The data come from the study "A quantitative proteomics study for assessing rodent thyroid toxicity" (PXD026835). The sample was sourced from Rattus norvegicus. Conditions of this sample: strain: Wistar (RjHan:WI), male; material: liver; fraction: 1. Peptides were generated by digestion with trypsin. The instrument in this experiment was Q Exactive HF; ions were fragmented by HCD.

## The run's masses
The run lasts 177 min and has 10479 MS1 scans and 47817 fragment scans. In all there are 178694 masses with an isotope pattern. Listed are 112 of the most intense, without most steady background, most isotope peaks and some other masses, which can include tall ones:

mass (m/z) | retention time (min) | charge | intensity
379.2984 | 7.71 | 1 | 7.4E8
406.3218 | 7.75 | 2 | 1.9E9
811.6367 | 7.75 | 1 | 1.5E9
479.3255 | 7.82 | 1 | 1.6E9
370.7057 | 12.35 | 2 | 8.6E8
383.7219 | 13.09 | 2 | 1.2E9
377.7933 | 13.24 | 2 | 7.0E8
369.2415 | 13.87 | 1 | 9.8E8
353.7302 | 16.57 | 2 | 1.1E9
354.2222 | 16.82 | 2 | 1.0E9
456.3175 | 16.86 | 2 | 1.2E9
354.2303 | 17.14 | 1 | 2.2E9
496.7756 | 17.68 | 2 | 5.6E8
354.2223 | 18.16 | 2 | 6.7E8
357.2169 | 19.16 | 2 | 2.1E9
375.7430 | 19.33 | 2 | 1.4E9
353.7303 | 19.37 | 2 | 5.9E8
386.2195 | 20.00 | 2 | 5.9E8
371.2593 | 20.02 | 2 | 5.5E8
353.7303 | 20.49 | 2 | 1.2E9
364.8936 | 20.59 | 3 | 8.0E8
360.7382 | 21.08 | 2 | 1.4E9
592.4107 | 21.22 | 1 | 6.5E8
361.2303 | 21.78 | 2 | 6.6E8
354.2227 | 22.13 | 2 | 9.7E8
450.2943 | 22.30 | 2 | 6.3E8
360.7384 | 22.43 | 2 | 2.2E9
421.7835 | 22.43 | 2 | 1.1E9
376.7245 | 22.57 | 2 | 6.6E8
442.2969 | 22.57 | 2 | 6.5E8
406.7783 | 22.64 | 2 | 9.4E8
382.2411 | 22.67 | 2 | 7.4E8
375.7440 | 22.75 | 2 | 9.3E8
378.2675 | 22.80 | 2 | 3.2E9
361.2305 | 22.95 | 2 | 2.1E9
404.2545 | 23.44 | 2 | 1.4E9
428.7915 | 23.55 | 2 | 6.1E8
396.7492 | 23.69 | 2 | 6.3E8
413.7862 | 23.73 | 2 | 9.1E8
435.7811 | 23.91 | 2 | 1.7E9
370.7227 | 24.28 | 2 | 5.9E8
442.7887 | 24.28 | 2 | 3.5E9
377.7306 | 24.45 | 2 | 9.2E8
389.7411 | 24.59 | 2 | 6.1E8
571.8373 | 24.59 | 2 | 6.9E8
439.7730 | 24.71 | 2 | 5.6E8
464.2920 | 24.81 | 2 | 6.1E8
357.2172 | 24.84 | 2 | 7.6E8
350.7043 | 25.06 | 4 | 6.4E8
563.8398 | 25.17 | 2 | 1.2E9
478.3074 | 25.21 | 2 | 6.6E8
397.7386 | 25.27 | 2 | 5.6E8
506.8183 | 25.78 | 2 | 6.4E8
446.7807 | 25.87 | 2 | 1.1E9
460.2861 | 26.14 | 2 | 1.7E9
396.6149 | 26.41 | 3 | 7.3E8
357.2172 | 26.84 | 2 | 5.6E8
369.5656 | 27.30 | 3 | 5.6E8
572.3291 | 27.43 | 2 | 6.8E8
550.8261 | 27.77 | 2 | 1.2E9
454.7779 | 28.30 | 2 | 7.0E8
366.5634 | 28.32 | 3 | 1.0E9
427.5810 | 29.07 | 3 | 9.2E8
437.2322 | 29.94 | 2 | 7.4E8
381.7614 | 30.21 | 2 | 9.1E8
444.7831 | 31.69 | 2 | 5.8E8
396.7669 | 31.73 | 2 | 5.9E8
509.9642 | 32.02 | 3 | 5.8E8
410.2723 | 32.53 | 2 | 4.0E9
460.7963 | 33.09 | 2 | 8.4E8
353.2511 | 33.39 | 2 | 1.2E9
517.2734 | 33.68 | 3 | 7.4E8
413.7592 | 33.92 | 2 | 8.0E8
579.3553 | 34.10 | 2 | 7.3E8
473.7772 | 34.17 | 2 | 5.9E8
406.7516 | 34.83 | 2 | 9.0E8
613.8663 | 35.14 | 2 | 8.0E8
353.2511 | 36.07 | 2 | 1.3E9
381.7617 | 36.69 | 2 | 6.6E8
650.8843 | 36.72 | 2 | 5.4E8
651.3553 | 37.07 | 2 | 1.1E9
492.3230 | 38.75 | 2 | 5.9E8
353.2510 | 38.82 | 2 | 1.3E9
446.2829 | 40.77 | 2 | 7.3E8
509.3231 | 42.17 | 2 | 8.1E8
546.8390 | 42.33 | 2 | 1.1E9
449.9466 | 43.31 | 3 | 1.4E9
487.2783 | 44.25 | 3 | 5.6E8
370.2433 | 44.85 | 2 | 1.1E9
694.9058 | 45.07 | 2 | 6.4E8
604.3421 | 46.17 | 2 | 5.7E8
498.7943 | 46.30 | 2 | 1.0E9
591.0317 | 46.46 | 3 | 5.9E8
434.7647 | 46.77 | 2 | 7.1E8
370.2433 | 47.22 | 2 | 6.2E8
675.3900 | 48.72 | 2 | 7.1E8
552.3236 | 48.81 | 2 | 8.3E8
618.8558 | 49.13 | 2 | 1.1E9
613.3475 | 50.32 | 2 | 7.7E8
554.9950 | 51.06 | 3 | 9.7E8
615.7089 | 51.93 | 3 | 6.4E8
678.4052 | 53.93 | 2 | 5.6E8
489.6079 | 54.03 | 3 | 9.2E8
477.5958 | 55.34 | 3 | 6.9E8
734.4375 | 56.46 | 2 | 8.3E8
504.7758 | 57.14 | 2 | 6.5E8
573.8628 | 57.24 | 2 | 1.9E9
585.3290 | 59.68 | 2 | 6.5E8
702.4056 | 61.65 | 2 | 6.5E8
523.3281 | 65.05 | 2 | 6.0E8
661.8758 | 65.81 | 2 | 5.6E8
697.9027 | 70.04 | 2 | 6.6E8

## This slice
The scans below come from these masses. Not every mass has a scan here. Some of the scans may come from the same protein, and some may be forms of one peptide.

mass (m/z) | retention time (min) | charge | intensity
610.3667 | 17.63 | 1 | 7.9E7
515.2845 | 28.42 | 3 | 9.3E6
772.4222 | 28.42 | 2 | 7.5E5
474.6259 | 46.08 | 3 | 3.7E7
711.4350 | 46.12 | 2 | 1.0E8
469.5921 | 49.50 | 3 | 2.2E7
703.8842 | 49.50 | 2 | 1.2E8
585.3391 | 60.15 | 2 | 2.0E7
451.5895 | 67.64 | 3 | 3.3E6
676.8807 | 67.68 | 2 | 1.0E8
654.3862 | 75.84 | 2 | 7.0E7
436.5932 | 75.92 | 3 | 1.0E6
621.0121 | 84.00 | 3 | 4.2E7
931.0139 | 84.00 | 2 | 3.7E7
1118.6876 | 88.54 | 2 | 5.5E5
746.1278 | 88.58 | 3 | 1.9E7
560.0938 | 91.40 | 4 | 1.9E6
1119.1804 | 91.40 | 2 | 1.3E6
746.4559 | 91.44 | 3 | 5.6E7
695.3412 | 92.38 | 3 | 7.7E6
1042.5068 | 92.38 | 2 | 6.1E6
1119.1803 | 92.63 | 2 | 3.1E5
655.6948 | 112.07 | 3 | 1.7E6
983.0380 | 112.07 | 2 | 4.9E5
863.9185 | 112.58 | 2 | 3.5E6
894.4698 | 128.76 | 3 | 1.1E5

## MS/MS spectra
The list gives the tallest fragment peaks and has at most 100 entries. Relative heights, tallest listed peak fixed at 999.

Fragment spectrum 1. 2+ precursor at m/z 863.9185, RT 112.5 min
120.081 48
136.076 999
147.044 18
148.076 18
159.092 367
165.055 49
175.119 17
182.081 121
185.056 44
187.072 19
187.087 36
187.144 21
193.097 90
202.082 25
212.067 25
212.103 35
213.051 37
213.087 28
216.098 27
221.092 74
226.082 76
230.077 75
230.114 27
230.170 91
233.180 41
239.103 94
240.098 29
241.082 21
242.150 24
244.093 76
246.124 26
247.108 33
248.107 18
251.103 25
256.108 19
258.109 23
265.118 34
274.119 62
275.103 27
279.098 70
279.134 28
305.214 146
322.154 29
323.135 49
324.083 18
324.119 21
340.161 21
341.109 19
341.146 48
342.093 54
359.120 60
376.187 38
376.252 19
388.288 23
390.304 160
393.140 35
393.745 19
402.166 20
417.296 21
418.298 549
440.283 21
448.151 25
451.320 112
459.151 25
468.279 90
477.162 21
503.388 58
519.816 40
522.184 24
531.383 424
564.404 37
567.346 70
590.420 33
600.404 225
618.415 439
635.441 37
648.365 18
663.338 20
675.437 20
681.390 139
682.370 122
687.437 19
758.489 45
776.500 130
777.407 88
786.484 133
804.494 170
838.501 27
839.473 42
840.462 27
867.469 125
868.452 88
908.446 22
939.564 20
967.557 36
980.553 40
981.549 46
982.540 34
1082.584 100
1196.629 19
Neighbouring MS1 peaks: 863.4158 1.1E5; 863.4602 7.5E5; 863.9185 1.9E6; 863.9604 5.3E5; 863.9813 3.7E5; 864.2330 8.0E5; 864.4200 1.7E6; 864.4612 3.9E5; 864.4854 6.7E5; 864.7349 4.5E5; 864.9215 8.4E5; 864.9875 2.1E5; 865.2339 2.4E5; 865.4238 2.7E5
Assignments: 182.081 [y(1) +Y]; 239.103 [y(2) +G]; 402.166 [y(3) +Y]; 418.298 [b(1) +(tmtpro)-L]; 531.383 [b(2) +I]; 618.415 [b(3) +S]; 804.494 [b(4) +W]; 967.557 [b(5) +Y]; 1082.584 [b(6) +D]; 1196.629 [b(7) +N]; 221.092 [y(2)-H2O]; 600.404 [b(3)-H2O]; 786.484 [b(4)-H2O]; 390.304 [a(1)]; 503.388 [a(2)]; 590.420 [a(3)]; 776.500 [a(4)]; 939.564 [a(5)]; 202.082 [int. DN-CO]; 216.098 [int. NE-CO]; 226.082 [int. NE-H2O]; 230.077 [int. DN]; 244.093 [int. NE]; 246.124 [int. SW-CO]; 251.103 [int. YD-CO]; 256.108 [int. SW-H2O]; 274.119 [int. SW]; 279.098 [int. YD]; 341.109 [int. DNE-H2O]; 359.120 [int. DNE]; 393.140 [int. YDN]; 522.184 [int. YDNE]; 136.076 [imm Y]; 159.092 [imm W]; 305.214 [intact tag]
Best hit: (tmtpro)-LISWYDNEYGY
Confidence: 0.99

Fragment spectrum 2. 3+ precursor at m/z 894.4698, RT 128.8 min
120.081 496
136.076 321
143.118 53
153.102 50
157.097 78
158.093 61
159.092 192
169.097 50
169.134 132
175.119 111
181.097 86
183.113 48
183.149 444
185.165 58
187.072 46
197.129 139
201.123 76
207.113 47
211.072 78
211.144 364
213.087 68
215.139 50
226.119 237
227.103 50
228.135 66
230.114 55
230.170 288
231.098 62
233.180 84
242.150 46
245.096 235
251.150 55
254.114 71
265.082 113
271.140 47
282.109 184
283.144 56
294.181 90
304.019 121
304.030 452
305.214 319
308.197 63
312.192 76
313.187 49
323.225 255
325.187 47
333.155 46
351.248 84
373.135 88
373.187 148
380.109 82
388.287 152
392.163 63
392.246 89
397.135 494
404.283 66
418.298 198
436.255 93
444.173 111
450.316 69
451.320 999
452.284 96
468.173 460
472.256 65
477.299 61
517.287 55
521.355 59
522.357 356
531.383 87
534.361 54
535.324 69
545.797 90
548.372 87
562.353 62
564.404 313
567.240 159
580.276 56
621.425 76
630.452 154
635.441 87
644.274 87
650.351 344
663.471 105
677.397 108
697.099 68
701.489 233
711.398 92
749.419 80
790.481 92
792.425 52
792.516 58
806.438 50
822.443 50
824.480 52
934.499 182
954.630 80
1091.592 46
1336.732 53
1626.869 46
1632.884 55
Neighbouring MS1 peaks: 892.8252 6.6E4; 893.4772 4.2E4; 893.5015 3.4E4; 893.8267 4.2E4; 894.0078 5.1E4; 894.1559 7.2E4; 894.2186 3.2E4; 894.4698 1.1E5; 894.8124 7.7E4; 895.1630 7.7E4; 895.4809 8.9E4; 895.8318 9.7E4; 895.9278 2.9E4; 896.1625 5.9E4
Assignments: none
Best hit: no peptide assigned

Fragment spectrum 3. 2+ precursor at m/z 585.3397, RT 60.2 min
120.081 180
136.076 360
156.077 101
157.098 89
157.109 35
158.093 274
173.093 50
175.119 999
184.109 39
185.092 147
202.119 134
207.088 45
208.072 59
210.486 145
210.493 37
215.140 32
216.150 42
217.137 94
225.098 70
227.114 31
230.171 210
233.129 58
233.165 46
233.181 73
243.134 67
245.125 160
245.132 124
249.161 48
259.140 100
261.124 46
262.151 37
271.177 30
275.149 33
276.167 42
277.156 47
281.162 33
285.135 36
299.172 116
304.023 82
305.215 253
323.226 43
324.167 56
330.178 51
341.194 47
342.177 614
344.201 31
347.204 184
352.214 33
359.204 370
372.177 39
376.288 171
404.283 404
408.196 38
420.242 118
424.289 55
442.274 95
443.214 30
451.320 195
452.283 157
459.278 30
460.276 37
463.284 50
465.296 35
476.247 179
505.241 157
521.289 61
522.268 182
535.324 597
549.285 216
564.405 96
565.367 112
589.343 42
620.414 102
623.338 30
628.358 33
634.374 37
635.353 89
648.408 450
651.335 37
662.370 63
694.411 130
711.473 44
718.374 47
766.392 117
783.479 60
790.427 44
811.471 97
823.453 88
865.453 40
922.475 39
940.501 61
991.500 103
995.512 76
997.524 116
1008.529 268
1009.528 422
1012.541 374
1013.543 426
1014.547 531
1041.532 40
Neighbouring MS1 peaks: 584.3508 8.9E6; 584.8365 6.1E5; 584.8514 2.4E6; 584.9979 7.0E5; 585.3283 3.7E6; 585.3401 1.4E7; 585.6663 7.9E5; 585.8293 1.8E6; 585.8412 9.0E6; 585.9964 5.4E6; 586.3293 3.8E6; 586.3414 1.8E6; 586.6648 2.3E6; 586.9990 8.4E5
Assignments: 175.119 [y(1) +R]; 262.151 [y(2) +S]; 359.204 [y(3) +P]; 522.268 [y(4) +Y]; 635.353 [y(5) +L]; 766.392 [y(6) +M]; 404.283 [b(1) +(tmtpro)-V]; 535.324 [b(2) +M]; 648.408 [b(3) +L]; 811.471 [b(4) +Y]; 157.109 [y(1)-H2O]; 158.093 [y(1)-NH3]; 245.125 [y(2)-NH3]; 341.194 [y(3)-H2O]; 342.177 [y(3)-NH3]; 505.241 [y(4)-NH3]; 376.288 [a(1)]; 620.414 [a(3)]; 783.479 [a(4)]; 408.196 [int. MLY]; 136.076 [imm Y]; 305.215 [intact tag]
Best hit: (tmtpro)-VMLYPSR
Confidence: 0.99

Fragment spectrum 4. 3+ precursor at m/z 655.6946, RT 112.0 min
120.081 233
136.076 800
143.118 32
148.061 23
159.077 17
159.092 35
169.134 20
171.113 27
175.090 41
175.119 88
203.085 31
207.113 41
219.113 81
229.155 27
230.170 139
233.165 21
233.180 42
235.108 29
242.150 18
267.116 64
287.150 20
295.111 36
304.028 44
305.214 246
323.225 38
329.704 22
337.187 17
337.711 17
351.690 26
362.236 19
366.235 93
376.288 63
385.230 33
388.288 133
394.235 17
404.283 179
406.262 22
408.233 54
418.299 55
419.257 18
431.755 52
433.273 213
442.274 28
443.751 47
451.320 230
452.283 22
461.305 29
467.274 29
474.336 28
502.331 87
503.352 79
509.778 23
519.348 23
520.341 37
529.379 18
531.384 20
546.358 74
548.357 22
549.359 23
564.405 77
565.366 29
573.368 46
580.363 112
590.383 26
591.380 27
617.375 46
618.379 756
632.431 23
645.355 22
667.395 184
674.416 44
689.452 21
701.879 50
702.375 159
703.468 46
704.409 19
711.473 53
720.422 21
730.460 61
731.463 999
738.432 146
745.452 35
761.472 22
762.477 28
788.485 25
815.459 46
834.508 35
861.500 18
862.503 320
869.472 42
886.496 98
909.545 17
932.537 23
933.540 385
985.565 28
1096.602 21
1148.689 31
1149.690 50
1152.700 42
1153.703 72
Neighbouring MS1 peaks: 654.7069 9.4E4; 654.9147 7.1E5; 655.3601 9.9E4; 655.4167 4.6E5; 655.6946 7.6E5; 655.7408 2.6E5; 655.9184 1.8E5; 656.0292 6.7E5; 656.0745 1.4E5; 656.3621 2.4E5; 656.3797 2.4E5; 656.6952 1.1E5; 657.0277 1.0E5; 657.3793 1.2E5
Assignments: 148.061 [y(1) +E]; 580.363 [y(2) +K(tmtpro)]; 667.395 [y(3) +S]; 738.432 [y(4) +A]; 869.472 [y(5) +M]; 404.283 [b(1) +(tmtpro)-V]; 503.352 [b(2) +V]; 618.379 [b(3) +D]; 731.463 [b(4) +L]; 862.503 [b(5) +M]; 933.540 [b(6) +A]; 1096.602 [b(7) +Y]; 720.422 [y(4)-H2O]; 376.288 [a(1)]; 590.383 [a(3)]; 703.468 [a(4)]; 834.508 [a(5)]; 159.077 [int. AS]; 175.090 [int. MA-CO]; 203.085 [int. MA]; 207.113 [int. AY-CO]; 235.108 [int. AY]; 267.116 [int. YM-CO]; 295.111 [int. YM]; 502.331 [int. SK(tmtpro)-H2O]; 520.341 [int. SK(tmtpro)]; 573.368 [int. ASK(tmtpro)-H2O]; 591.380 [int. ASK(tmtpro)]; 136.076 [imm Y]; 305.214 [intact tag]
Best hit: (tmtpro)-VVDLMAYMASK(tmtpro)E
Confidence: 0.99

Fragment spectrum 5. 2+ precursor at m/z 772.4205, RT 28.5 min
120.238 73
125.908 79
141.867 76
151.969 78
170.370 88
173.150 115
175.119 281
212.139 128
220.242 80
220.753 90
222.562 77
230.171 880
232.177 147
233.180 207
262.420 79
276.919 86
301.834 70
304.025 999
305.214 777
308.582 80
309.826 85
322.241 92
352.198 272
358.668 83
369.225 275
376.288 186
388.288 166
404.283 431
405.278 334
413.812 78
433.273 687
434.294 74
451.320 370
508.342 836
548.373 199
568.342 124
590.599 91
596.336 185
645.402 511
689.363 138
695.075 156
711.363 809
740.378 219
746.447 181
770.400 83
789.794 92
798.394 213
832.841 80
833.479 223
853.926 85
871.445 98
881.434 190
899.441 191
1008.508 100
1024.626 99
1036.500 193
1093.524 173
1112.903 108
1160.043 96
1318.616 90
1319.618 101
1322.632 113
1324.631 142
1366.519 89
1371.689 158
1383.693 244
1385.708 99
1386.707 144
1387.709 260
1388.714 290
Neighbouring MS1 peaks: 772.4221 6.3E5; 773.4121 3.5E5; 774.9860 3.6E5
Assignments: 451.320 [y(1) +K(tmtpro)]; 508.342 [y(2) +G]; 645.402 [y(3) +H]; 746.447 [y(4) +T]; 833.479 [y(5) +S]; 433.273 [b(1) +(tmtpro)-Q]; 596.336 [b(2) +Y]; 711.363 [b(3) +D]; 798.394 [b(4) +S]; 899.441 [b(5) +T]; 1036.500 [b(6) +H]; 1093.524 [b(7) +G]; 434.294 [y(1)-NH3]; 881.434 [b(5)-H2O]; 405.278 [a(1)]; 568.342 [a(2)]; 770.400 [a(4)]; 871.445 [a(5)]; 1008.508 [a(6)]; 305.214 [intact tag]
Best hit: (tmtpro)-QYDSTHGK(tmtpro)
Confidence: 0.99

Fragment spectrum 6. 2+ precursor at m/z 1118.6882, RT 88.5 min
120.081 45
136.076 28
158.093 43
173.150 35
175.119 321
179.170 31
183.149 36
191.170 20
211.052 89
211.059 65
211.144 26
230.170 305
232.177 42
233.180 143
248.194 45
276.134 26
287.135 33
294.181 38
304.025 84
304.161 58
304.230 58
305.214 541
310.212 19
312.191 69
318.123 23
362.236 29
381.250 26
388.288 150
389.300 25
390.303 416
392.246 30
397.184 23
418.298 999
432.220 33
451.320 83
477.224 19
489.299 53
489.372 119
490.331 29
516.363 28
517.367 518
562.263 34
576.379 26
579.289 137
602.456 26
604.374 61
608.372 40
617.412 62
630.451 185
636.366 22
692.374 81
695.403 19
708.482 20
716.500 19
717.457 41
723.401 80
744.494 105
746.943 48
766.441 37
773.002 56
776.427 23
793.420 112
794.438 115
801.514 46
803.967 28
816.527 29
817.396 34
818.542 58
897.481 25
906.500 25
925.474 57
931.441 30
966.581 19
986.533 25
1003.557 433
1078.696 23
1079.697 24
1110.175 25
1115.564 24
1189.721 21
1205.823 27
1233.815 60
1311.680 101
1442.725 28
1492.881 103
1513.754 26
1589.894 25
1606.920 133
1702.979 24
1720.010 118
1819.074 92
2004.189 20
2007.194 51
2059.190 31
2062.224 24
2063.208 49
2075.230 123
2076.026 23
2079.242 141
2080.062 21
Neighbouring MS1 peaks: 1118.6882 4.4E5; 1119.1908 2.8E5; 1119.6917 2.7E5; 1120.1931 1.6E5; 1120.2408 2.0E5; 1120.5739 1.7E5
Assignments: 175.119 [y(1) +R]; 304.161 [y(2) +E]; 432.220 [y(3) +Q]; 579.289 [y(4) +F]; 692.374 [y(5) +I]; 793.420 [y(6) +T]; 906.500 [y(7) +I]; 1003.557 [y(8) +P]; 1492.881 [y(10) +GK(tmtpro)]; 746.943 [y(10)++]; 1606.920 [y(11) +N]; 803.967 [y(11)++]; 1720.010 [y(12) +I]; 1819.074 [y(13) +V]; 418.298 [b(1) +(tmtpro)-L]; 517.367 [b(2) +V]; 630.451 [b(3) +I]; 744.494 [b(4) +N]; 801.514 [b(5) +G]; 1233.815 [b(6) +K(tmtpro)]; 773.002 [b(9)++ +PIT]; 158.093 [y(1)-NH3]; 287.135 [y(2)-NH3]; 562.263 [y(4)-NH3]; 986.533 [y(8)-NH3]; 1589.894 [y(11)-NH3]; 1702.979 [y(12)-NH3]; 390.303 [a(1)]; 489.372 [a(2)]; 602.456 [a(3)]; 716.500 [a(4)]; 1205.823 [a(6)]; 1110.175 [precursor-NH3++]; 183.149 [int. PI-CO]; 211.144 [int. PI]; 276.134 [int. FQ]; 294.181 [int. PIT-H2O]; 312.191 [int. PIT]; 490.331 [int. GK(tmtpro)]; 604.374 [int. NGK(tmtpro)]; 717.457 [int. INGK(tmtpro)]; 120.081 [imm F]; 305.214 [intact tag]
Best hit: (tmtpro)-LVINGK(tmtpro)PITIFQER
Confidence: 0.99

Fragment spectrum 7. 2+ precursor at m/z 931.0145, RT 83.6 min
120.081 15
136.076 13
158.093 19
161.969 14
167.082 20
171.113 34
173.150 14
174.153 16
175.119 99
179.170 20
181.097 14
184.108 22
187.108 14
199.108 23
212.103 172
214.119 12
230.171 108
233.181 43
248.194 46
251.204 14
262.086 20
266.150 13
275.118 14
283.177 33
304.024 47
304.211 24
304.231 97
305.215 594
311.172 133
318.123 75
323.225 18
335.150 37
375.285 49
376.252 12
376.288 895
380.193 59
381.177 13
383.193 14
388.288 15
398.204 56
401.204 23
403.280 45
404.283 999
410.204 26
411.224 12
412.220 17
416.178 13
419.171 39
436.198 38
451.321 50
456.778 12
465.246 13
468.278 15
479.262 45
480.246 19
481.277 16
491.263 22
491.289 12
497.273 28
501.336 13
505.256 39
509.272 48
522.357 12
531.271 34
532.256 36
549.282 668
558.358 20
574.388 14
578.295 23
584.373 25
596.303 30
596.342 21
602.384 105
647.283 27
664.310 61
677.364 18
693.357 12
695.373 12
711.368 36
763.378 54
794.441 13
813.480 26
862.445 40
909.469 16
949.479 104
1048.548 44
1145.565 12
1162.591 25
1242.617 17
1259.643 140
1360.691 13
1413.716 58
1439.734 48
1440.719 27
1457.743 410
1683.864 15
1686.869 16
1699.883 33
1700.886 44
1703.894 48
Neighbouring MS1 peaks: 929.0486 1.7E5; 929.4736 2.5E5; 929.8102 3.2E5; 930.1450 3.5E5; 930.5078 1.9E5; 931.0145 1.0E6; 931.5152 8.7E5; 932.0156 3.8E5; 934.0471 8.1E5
Assignments: 175.119 [y(1) +R]; 335.150 [y(2) +C(cam)]; 436.198 [y(3) +T]; 549.282 [y(4) +L]; 664.310 [y(5) +D]; 763.378 [y(6) +V]; 862.445 [y(7) +V]; 949.479 [y(8) +S]; 1048.548 [y(9) +V]; 1162.591 [y(10) +N]; 1259.643 [y(11) +P]; 1360.691 [y(12) +T]; 1457.743 [y(13) +P]; 404.283 [b(1) +(tmtpro)-V]; 501.336 [b(2) +P]; 602.384 [b(3) +T]; 813.480 [b(5) +PN]; 158.093 [y(1)-NH3]; 318.123 [y(2)-NH3]; 419.171 [y(3)-NH3]; 531.271 [y(4)-H2O]; 532.256 [y(4)-NH3]; 647.283 [y(5)-NH3]; 1145.565 [y(10)-NH3]; 1242.617 [y(11)-NH3]; 1439.734 [y(13)-H2O]; 1440.719 [y(13)-NH3]; 584.373 [b(3)-H2O]; 376.288 [a(1)]; 574.388 [a(3)]; 171.113 [int. PT-CO]; 181.097 [int. PT-H2O]; 184.108 [int. PN-CO]; 187.108 [int. VS]; 199.108 [int. PT]; 212.103 [int. PN]; 214.119 [int. NV]; 262.086 [int. TC(cam)]; 311.172 [int. PNV]; 398.204 [int. PNVS]; 401.204 [int. SVVD]; 410.204 [int. PTPN]; 412.220 [int. TPNV]; 497.273 [int. PNVSV]; 509.272 [int. PTPNV]; 596.303 [int. PTPNVS]; 596.342 [int. PNVSVV]; 305.215 [intact tag]
Best hit: (tmtpro)-VPTPNVSVVDLTC(cam)R
Confidence: 0.99

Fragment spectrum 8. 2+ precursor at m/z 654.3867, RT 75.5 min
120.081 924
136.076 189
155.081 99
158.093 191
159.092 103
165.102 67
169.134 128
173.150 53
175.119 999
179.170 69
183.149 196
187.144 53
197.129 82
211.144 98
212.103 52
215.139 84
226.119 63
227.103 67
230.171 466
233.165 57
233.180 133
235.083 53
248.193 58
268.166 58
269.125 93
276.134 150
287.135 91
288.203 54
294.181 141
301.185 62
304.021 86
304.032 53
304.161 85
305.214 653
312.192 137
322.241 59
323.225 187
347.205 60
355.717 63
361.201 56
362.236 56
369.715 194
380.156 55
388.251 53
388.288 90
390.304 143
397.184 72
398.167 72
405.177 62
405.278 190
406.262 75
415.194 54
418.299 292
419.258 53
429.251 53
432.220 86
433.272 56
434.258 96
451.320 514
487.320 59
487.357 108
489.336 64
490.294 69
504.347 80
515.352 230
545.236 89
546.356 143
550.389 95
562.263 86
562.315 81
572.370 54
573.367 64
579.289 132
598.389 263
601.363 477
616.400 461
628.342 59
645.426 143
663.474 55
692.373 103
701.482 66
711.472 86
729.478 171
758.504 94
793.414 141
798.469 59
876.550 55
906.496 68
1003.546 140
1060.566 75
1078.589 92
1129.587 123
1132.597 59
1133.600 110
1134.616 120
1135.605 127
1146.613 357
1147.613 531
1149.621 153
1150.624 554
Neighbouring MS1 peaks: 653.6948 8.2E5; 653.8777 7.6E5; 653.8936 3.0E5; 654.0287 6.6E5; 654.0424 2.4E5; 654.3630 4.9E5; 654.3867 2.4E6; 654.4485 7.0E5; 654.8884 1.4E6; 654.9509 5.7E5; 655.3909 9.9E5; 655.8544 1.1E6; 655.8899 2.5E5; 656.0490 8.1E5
Relative to scan 6, the neutral mass is about 928.60 Da lighter. Recurring here: that scan's y(1), y(2), y(3), y(4), y(5) and y(6).
Assignments: 175.119 [y(1) +R]; 304.161 [y(2) +E]; 432.220 [y(3) +Q]; 579.289 [y(4) +F]; 692.373 [y(5) +I]; 793.414 [y(6) +T]; 515.352 [b(2) +(tmtpro)-PI]; 616.400 [b(3) +T]; 729.478 [b(4) +I]; 876.550 [b(5) +F]; 158.093 [y(1)-NH3]; 287.135 [y(2)-NH3]; 415.194 [y(3)-NH3]; 562.263 [y(4)-NH3]; 598.389 [b(3)-H2O]; 711.472 [b(4)-H2O]; 487.357 [a(2)]; 405.177 [int. FQE]; 120.081 [imm F]; 305.214 [intact tag]
Best hit: (tmtpro)-PITIFQER
Confidence: 0.99

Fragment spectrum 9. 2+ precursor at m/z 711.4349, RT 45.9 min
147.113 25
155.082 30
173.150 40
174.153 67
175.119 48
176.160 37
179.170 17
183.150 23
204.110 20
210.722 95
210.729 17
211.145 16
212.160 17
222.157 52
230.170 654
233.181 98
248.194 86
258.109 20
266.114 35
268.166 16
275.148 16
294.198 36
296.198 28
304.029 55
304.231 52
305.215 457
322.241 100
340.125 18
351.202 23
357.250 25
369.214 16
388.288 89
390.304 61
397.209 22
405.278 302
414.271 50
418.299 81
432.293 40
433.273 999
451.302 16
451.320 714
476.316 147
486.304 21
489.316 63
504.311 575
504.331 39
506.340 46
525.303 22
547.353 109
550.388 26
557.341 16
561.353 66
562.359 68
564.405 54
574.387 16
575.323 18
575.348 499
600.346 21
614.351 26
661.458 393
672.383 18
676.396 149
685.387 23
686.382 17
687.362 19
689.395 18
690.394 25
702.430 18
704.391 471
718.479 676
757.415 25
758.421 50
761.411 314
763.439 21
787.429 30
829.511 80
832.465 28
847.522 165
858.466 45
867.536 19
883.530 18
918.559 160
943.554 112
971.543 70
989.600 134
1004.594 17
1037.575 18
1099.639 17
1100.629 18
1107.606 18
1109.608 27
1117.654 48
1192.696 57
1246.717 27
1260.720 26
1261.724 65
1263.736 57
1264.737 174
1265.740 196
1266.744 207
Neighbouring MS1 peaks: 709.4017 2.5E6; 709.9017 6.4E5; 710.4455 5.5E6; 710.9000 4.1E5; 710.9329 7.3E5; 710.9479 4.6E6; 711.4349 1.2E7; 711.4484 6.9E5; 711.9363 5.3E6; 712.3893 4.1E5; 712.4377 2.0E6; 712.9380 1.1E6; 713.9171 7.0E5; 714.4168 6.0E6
Assignments: 451.320 [y(1) +K(tmtpro)]; 564.405 [y(2) +L]; 661.458 [y(3) +P]; 718.479 [y(4) +G]; 847.522 [y(5) +E]; 918.559 [y(6) +A]; 989.600 [y(7) +A]; 433.273 [b(1) +(tmtpro)-Q]; 504.311 [b(2) +A]; 575.348 [b(3) +A]; 704.391 [b(4) +E]; 761.411 [b(5) +G]; 858.466 [b(6) +P]; 971.543 [b(7) +L]; 829.511 [y(5)-H2O]; 486.304 [b(2)-H2O]; 557.341 [b(3)-H2O]; 686.382 [b(4)-H2O]; 687.362 [b(4)-NH3]; 405.278 [a(1)]; 476.316 [a(2)]; 547.353 [a(3)]; 676.396 [a(4)]; 943.554 [a(7)]; 702.430 [precursor-H2O++]; 155.082 [int. GP]; 183.150 [int. PL-CO]; 211.145 [int. PL]; 258.109 [int. AEG]; 268.166 [int. GPL]; 397.209 [int. EGPL]; 305.215 [intact tag]
Best hit: (tmtpro)-QAAEGPLK(tmtpro)
Confidence: 0.99

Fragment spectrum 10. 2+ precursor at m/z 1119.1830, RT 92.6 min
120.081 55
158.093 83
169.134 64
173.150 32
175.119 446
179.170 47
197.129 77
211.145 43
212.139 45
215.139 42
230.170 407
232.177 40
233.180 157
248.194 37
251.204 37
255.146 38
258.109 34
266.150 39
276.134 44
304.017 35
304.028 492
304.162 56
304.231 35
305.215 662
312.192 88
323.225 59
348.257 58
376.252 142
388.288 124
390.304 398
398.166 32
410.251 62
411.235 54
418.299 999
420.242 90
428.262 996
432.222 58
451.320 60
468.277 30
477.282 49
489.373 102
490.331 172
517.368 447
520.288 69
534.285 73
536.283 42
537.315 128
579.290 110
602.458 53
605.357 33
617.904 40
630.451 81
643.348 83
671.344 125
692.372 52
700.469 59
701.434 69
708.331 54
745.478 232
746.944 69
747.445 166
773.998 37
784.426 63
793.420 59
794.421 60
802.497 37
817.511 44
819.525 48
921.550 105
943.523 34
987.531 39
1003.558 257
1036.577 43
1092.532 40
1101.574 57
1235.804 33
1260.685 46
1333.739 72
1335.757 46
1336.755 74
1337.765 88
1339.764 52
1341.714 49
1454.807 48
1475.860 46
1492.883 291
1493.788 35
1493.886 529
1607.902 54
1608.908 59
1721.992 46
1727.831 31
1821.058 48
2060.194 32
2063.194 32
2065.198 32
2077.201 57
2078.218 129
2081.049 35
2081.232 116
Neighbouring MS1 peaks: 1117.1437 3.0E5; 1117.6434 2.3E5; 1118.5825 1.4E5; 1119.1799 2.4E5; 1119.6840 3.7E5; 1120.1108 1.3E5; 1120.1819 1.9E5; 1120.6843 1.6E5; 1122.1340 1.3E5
Compared with scan 6, the neutral mass is about 0.99 Da heavier. The peaks in common include that scan's y(2), y(3), y(4), y(5), y(6), y(8), y(10) and y(10)++. Shifted by that mass: scan 6's b(4) to 745.478, b(5) to 802.497, y(11) to 1607.902.
Assignments: 175.119 [y(1) +R]; 304.162 [y(2) +E]; 432.222 [y(3) +Q]; 579.290 [y(4) +F]; 692.372 [y(5) +I]; 793.420 [y(6) +T]; 1003.558 [y(8) +PI]; 1492.883 [y(10) +GK(tmtpro)]; 746.944 [y(10)++]; 1607.902 [y(11) +N(deam)]; 418.299 [b(1) +(tmtpro)-L]; 517.368 [b(2) +V]; 630.451 [b(3) +I]; 745.478 [b(4) +N(deam)]; 802.497 [b(5) +G]; 158.093 [y(1)-NH3]; 1475.860 [y(10)-NH3]; 390.304 [a(1)]; 489.373 [a(2)]; 602.458 [a(3)]; 312.192 [int. PIT]; 605.357 [int. N(deam)GK(tmtpro)]; 700.469 [int. GK(tmtpro)PI]; 120.081 [imm F]; 305.215 [intact tag]; 794.421 [y(6) isotope]; 1608.908 [y(11) isotope]
Best hit: (tmtpro)-LVIN(deam)GK(tmtpro)PITIFQER
Confidence: 0.99

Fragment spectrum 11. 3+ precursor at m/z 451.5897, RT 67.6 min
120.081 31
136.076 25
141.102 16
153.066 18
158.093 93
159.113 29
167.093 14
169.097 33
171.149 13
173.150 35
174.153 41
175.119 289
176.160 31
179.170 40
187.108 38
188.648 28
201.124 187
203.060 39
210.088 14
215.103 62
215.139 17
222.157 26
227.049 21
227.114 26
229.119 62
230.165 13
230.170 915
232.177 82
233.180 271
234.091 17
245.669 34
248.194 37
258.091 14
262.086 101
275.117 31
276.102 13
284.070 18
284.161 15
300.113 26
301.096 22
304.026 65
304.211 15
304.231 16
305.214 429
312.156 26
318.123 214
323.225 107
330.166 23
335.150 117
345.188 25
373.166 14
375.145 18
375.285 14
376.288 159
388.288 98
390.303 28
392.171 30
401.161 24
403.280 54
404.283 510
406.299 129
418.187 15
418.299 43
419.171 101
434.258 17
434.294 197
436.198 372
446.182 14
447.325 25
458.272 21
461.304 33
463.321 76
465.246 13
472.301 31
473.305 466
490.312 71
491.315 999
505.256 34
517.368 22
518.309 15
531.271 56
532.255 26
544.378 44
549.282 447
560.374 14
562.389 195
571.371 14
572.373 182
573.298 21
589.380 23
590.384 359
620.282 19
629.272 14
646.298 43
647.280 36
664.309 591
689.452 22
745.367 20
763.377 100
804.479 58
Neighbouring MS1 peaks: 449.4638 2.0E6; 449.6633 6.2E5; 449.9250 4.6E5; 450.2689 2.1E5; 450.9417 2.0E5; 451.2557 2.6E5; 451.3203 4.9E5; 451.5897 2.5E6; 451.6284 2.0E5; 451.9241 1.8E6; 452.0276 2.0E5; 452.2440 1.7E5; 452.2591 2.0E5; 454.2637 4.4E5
Compared with scan 7, the neutral mass is about 508.27 Da lighter. The peaks in common include scan 7's b(1), y(1), y(2), y(3), y(4), y(5) and y(6).
Assignments: 175.119 [y(1) +R]; 335.150 [y(2) +C(cam)]; 436.198 [y(3) +T]; 549.282 [y(4) +L]; 664.309 [y(5) +D]; 763.377 [y(6) +V]; 404.283 [b(1) +(tmtpro)-V]; 491.315 [b(2) +S]; 590.384 [b(3) +V]; 689.452 [b(4) +V]; 804.479 [b(5) +D]; 158.093 [y(1)-NH3]; 318.123 [y(2)-NH3]; 418.187 [y(3)-H2O]; 419.171 [y(3)-NH3]; 210.088 [y(3)-NH3++]; 531.271 [y(4)-H2O]; 532.255 [y(4)-NH3]; 646.298 [y(5)-H2O]; 647.280 [y(5)-NH3]; 745.367 [y(6)-H2O]; 473.305 [b(2)-H2O]; 572.373 [b(3)-H2O]; 376.288 [a(1)]; 463.321 [a(2)]; 562.389 [a(3)]; 159.113 [int. SV-CO]; 169.097 [int. SV-H2O]; 187.108 [int. SV]; 201.124 [int. DL-CO]; 215.103 [int. VD]; 215.139 [int. LT]; 229.119 [int. DL]; 234.091 [int. TC(cam)-CO]; 262.086 [int. TC(cam)]; 312.156 [int. DLT-H2O]; 330.166 [int. DLT]; 305.214 [intact tag]
Best hit: (tmtpro)-VSVVDLTC(cam)R
Confidence: 0.99

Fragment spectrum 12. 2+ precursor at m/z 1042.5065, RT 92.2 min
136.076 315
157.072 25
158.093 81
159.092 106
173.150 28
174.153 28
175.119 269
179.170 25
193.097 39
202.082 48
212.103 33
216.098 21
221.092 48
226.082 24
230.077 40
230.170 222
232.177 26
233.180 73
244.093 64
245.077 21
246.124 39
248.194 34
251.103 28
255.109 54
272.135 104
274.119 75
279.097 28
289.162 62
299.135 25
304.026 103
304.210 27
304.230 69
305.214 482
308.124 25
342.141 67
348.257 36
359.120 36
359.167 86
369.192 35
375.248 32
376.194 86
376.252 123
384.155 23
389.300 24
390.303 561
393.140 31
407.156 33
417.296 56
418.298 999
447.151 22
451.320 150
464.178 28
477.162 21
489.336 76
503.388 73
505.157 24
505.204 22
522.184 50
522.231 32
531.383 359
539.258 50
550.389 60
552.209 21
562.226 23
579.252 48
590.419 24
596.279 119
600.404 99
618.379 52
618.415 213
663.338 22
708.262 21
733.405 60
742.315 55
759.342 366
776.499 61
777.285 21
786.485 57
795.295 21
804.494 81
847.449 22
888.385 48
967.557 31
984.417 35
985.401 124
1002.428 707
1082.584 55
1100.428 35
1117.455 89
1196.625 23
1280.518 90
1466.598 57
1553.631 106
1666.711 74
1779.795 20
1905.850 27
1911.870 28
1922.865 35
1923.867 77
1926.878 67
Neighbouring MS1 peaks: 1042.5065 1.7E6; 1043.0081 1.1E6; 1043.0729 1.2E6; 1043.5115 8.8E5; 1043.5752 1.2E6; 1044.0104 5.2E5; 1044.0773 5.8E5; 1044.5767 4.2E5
Relative to scan 1, this peptide measures about 357.18 Da heavier. Recurring here: that scan's b(1), b(2), b(3), b(4), b(5), b(6) and b(7). Moved by the same mass: scan 1's y(1) to 539.258 (y(4) here), y(2) to 596.279 (y(5) here), y(3) to 759.342 (y(6) here).
Assignments: 175.119 [y(1) +R]; 289.162 [y(2) +N]; 376.194 [y(3) +S]; 539.258 [y(4) +Y]; 596.279 [y(5) +G]; 759.342 [y(6) +Y]; 888.385 [y(7) +E]; 1002.428 [y(8) +N]; 1117.455 [y(9) +D]; 1280.518 [y(10) +Y]; 1466.598 [y(11) +W]; 1553.631 [y(12) +S]; 1666.711 [y(13) +I]; 418.298 [b(1) +(tmtpro)-L]; 531.383 [b(2) +I]; 618.415 [b(3) +S]; 804.494 [b(4) +W]; 967.557 [b(5) +Y]; 1082.584 [b(6) +D]; 1196.625 [b(7) +N]; 158.093 [y(1)-NH3]; 272.135 [y(2)-NH3]; 359.167 [y(3)-NH3]; 522.231 [y(4)-NH3]; 579.252 [y(5)-NH3]; 742.315 [y(6)-NH3]; 984.417 [y(8)-H2O]; 985.401 [y(8)-NH3]; 1100.428 [y(9)-NH3]; 600.404 [b(3)-H2O]; 786.485 [b(4)-H2O]; 390.303 [a(1)]; 503.388 [a(2)]; 590.419 [a(3)]; 776.499 [a(4)]; 193.097 [int. YG-CO]; 202.082 [int. SN]; 216.098 [int. NE-CO]; 221.092 [int. YG]; 226.082 [int. NE-H2O]; 230.077 [int. DN]; 244.093 [int. NE]; 246.124 [int. SW-CO]; 251.103 [int. YS]; 274.119 [int. SW]; 279.097 [int. YD]; 308.124 [int. GYS]; 359.120 [int. DNE]; 384.155 [int. YGY]; 393.140 [int. YDN]; 407.156 [int. NEY]; 464.178 [int. NEYG]; 522.184 [int. YDNE]; 552.209 [int. SWYD]; 136.076 [imm Y]; 159.092 [imm W]; 305.214 [intact tag]
Best hit: (tmtpro)-LISWYDNEYGYSNR
Confidence: 0.99

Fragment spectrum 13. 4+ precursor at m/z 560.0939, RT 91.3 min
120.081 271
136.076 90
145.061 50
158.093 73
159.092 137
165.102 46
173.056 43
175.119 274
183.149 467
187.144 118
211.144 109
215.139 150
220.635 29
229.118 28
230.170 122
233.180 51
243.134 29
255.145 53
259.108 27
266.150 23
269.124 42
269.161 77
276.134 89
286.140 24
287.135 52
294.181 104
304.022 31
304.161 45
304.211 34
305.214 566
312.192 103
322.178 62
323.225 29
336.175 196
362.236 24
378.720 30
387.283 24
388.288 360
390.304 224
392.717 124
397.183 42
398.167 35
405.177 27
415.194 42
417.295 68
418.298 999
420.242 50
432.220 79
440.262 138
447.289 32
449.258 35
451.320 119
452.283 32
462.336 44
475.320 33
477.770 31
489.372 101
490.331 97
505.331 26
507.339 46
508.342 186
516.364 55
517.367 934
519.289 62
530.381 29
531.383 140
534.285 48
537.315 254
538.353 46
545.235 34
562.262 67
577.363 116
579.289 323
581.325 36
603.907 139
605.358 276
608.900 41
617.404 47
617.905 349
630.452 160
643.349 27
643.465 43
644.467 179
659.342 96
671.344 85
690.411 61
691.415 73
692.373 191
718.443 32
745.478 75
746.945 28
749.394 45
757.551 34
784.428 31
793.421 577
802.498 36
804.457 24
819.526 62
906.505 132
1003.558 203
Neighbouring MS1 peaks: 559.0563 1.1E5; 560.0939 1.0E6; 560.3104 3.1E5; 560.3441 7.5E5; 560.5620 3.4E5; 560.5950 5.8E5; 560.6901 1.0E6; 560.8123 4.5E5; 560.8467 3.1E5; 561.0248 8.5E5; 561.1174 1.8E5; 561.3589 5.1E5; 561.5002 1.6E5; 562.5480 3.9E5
Same neutral mass as scan 10, in a different charge state. Shared peaks include scan 10's y(1), y(2), y(3), y(4), y(5), y(6), y(8) and y(10)++.
Assignments: 175.119 [y(1) +R]; 304.161 [y(2) +E]; 432.220 [y(3) +Q]; 579.289 [y(4) +F]; 692.373 [y(5) +I]; 793.421 [y(6) +T]; 906.505 [y(7) +I]; 1003.558 [y(8) +P]; 746.945 [y(10)++ +GK(tmtpro)]; 804.457 [y(11)++ +N(deam)]; 418.298 [b(1) +(tmtpro)-L]; 517.367 [b(2) +V]; 630.452 [b(3) +I]; 745.478 [b(4) +N(deam)]; 802.498 [b(5) +G]; 617.905 [b(6)++ +K(tmtpro)]; 158.093 [y(1)-NH3]; 287.135 [y(2)-NH3]; 415.194 [y(3)-NH3]; 562.262 [y(4)-NH3]; 608.900 [b(6)-H2O++]; 390.304 [a(1)]; 489.372 [a(2)]; 145.061 [int. N(deam)G-CO]; 173.056 [int. N(deam)G]; 183.149 [int. PI-CO]; 187.144 [int. IT-CO]; 211.144 [int. PI]; 215.139 [int. IT]; 229.118 [int. IN(deam)]; 276.134 [int. FQ]; 286.140 [int. IN(deam)G]; 294.181 [int. PIT-H2O]; 312.192 [int. PIT]; 405.177 [int. FQE]; 462.336 [int. GK(tmtpro)-CO]; 490.331 [int. GK(tmtpro)]; 605.358 [int. N(deam)GK(tmtpro)]; 718.443 [int. IN(deam)GK(tmtpro)]; 120.081 [imm F]; 305.214 [intact tag]
Best hit: (tmtpro)-LVIN(deam)GK(tmtpro)PITIFQER
Confidence: 0.99

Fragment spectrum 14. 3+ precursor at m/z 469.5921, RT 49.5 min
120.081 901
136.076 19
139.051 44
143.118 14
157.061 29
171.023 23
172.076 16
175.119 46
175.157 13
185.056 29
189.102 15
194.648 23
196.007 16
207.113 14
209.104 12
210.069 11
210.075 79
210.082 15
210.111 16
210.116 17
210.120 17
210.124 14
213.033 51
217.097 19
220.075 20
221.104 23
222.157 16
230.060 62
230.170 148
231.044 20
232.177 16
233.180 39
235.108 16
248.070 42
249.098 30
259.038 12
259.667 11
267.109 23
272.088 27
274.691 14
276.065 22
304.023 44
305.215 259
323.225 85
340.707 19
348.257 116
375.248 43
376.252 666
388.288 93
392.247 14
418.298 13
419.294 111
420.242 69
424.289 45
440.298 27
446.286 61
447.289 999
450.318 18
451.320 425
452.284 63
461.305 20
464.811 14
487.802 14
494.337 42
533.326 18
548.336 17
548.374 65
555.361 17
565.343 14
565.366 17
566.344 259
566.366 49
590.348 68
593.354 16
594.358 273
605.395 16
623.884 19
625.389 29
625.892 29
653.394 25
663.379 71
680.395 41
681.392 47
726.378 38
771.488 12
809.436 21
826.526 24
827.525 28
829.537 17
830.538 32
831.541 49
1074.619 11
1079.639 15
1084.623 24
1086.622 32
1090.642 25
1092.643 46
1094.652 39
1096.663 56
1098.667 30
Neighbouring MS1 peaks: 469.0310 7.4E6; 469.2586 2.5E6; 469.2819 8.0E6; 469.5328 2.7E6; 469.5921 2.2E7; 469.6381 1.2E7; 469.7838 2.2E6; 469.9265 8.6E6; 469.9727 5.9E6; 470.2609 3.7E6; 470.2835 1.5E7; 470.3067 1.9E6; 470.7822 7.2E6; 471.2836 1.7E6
Assignments: 451.320 [y(1) +K(tmtpro)]; 566.344 [y(2) +D]; 726.378 [y(3) +C(cam)]; 376.252 [b(1) +(tmtpro)-A]; 447.289 [b(2) +A]; 594.358 [b(3) +F]; 681.392 [b(4) +S]; 548.336 [y(2)-H2O]; 663.379 [b(4)-H2O]; 348.257 [a(1)]; 419.294 [a(2)]; 566.366 [a(3)]; 653.394 [a(4)]; 207.113 [int. FS-CO]; 217.097 [int. FS-H2O]; 220.075 [int. SC(cam)-CO]; 230.060 [int. SC(cam)-H2O]; 235.108 [int. FS]; 248.070 [int. SC(cam)]; 276.065 [int. C(cam)D]; 120.081 [imm F]; 305.215 [intact tag]
Best hit: (tmtpro)-AAFSC(cam)DK(tmtpro)
Confidence: 0.99

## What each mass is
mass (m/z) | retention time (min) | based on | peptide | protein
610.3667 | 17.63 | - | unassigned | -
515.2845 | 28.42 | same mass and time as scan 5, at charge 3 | (tmtpro)-QYDSTHGK(tmtpro) | Gapdh
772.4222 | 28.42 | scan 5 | (tmtpro)-QYDSTHGK(tmtpro) | Gapdh
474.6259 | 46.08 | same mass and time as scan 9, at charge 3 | (tmtpro)-QAAEGPLK(tmtpro) | Gapdh
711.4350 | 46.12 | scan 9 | (tmtpro)-QAAEGPLK(tmtpro) | Gapdh
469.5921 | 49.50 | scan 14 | (tmtpro)-AAFSC(cam)DK(tmtpro) | Gapdh
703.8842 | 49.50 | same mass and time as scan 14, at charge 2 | (tmtpro)-AAFSC(cam)DK(tmtpro) | Gapdh
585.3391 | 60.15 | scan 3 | (tmtpro)-VMLYPSR | Rpl35a
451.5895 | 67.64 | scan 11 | (tmtpro)-VSVVDLTC(cam)R | Gapdh (or a close relative)
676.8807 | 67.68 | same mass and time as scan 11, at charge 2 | (tmtpro)-VSVVDLTC(cam)R | Gapdh (or a close relative)
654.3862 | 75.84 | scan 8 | (tmtpro)-PITIFQER | Gapdh
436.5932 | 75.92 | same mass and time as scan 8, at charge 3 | (tmtpro)-PITIFQER | Gapdh
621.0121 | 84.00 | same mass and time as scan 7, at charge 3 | (tmtpro)-VPTPNVSVVDLTC(cam)R | Gapdh (or a close relative)
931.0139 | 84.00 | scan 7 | (tmtpro)-VPTPNVSVVDLTC(cam)R | Gapdh (or a close relative)
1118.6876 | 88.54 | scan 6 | (tmtpro)-LVINGK(tmtpro)PITIFQER | Gapdh
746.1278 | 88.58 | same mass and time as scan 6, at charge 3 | (tmtpro)-LVINGK(tmtpro)PITIFQER | Gapdh
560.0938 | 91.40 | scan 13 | (tmtpro)-LVIN(deam)GK(tmtpro)PITIFQER | Gapdh
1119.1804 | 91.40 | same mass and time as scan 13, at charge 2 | (tmtpro)-LVIN(deam)GK(tmtpro)PITIFQER | Gapdh
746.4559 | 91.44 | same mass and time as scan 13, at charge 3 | (tmtpro)-LVIN(deam)GK(tmtpro)PITIFQER | Gapdh
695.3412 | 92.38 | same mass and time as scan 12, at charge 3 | (tmtpro)-LISWYDNEYGYSNR | Gapdh
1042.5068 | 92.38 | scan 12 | (tmtpro)-LISWYDNEYGYSNR | Gapdh
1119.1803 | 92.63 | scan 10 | (tmtpro)-LVIN(deam)GK(tmtpro)PITIFQER | Gapdh
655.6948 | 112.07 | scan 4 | (tmtpro)-VVDLMAYMASK(tmtpro)E | Gapdh
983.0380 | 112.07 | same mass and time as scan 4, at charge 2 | (tmtpro)-VVDLMAYMASK(tmtpro)E | Gapdh
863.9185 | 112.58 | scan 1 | (tmtpro)-LISWYDNEYGY | Gapdh
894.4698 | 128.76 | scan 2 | unassigned | -

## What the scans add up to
- Scans 1, 4, 5, 6, 7, 8, 9, 10, 11, 12, 13 and 14: 10 peptides of Glyceraldehyde-3-phosphate dehydrogenase (Gapdh, P04797). These scans cover residues 19-25, 46-53, 65-78, 233-246, 262-269 and 308-333 of its 333 residues. 2 of the peptides could also come from a close relative.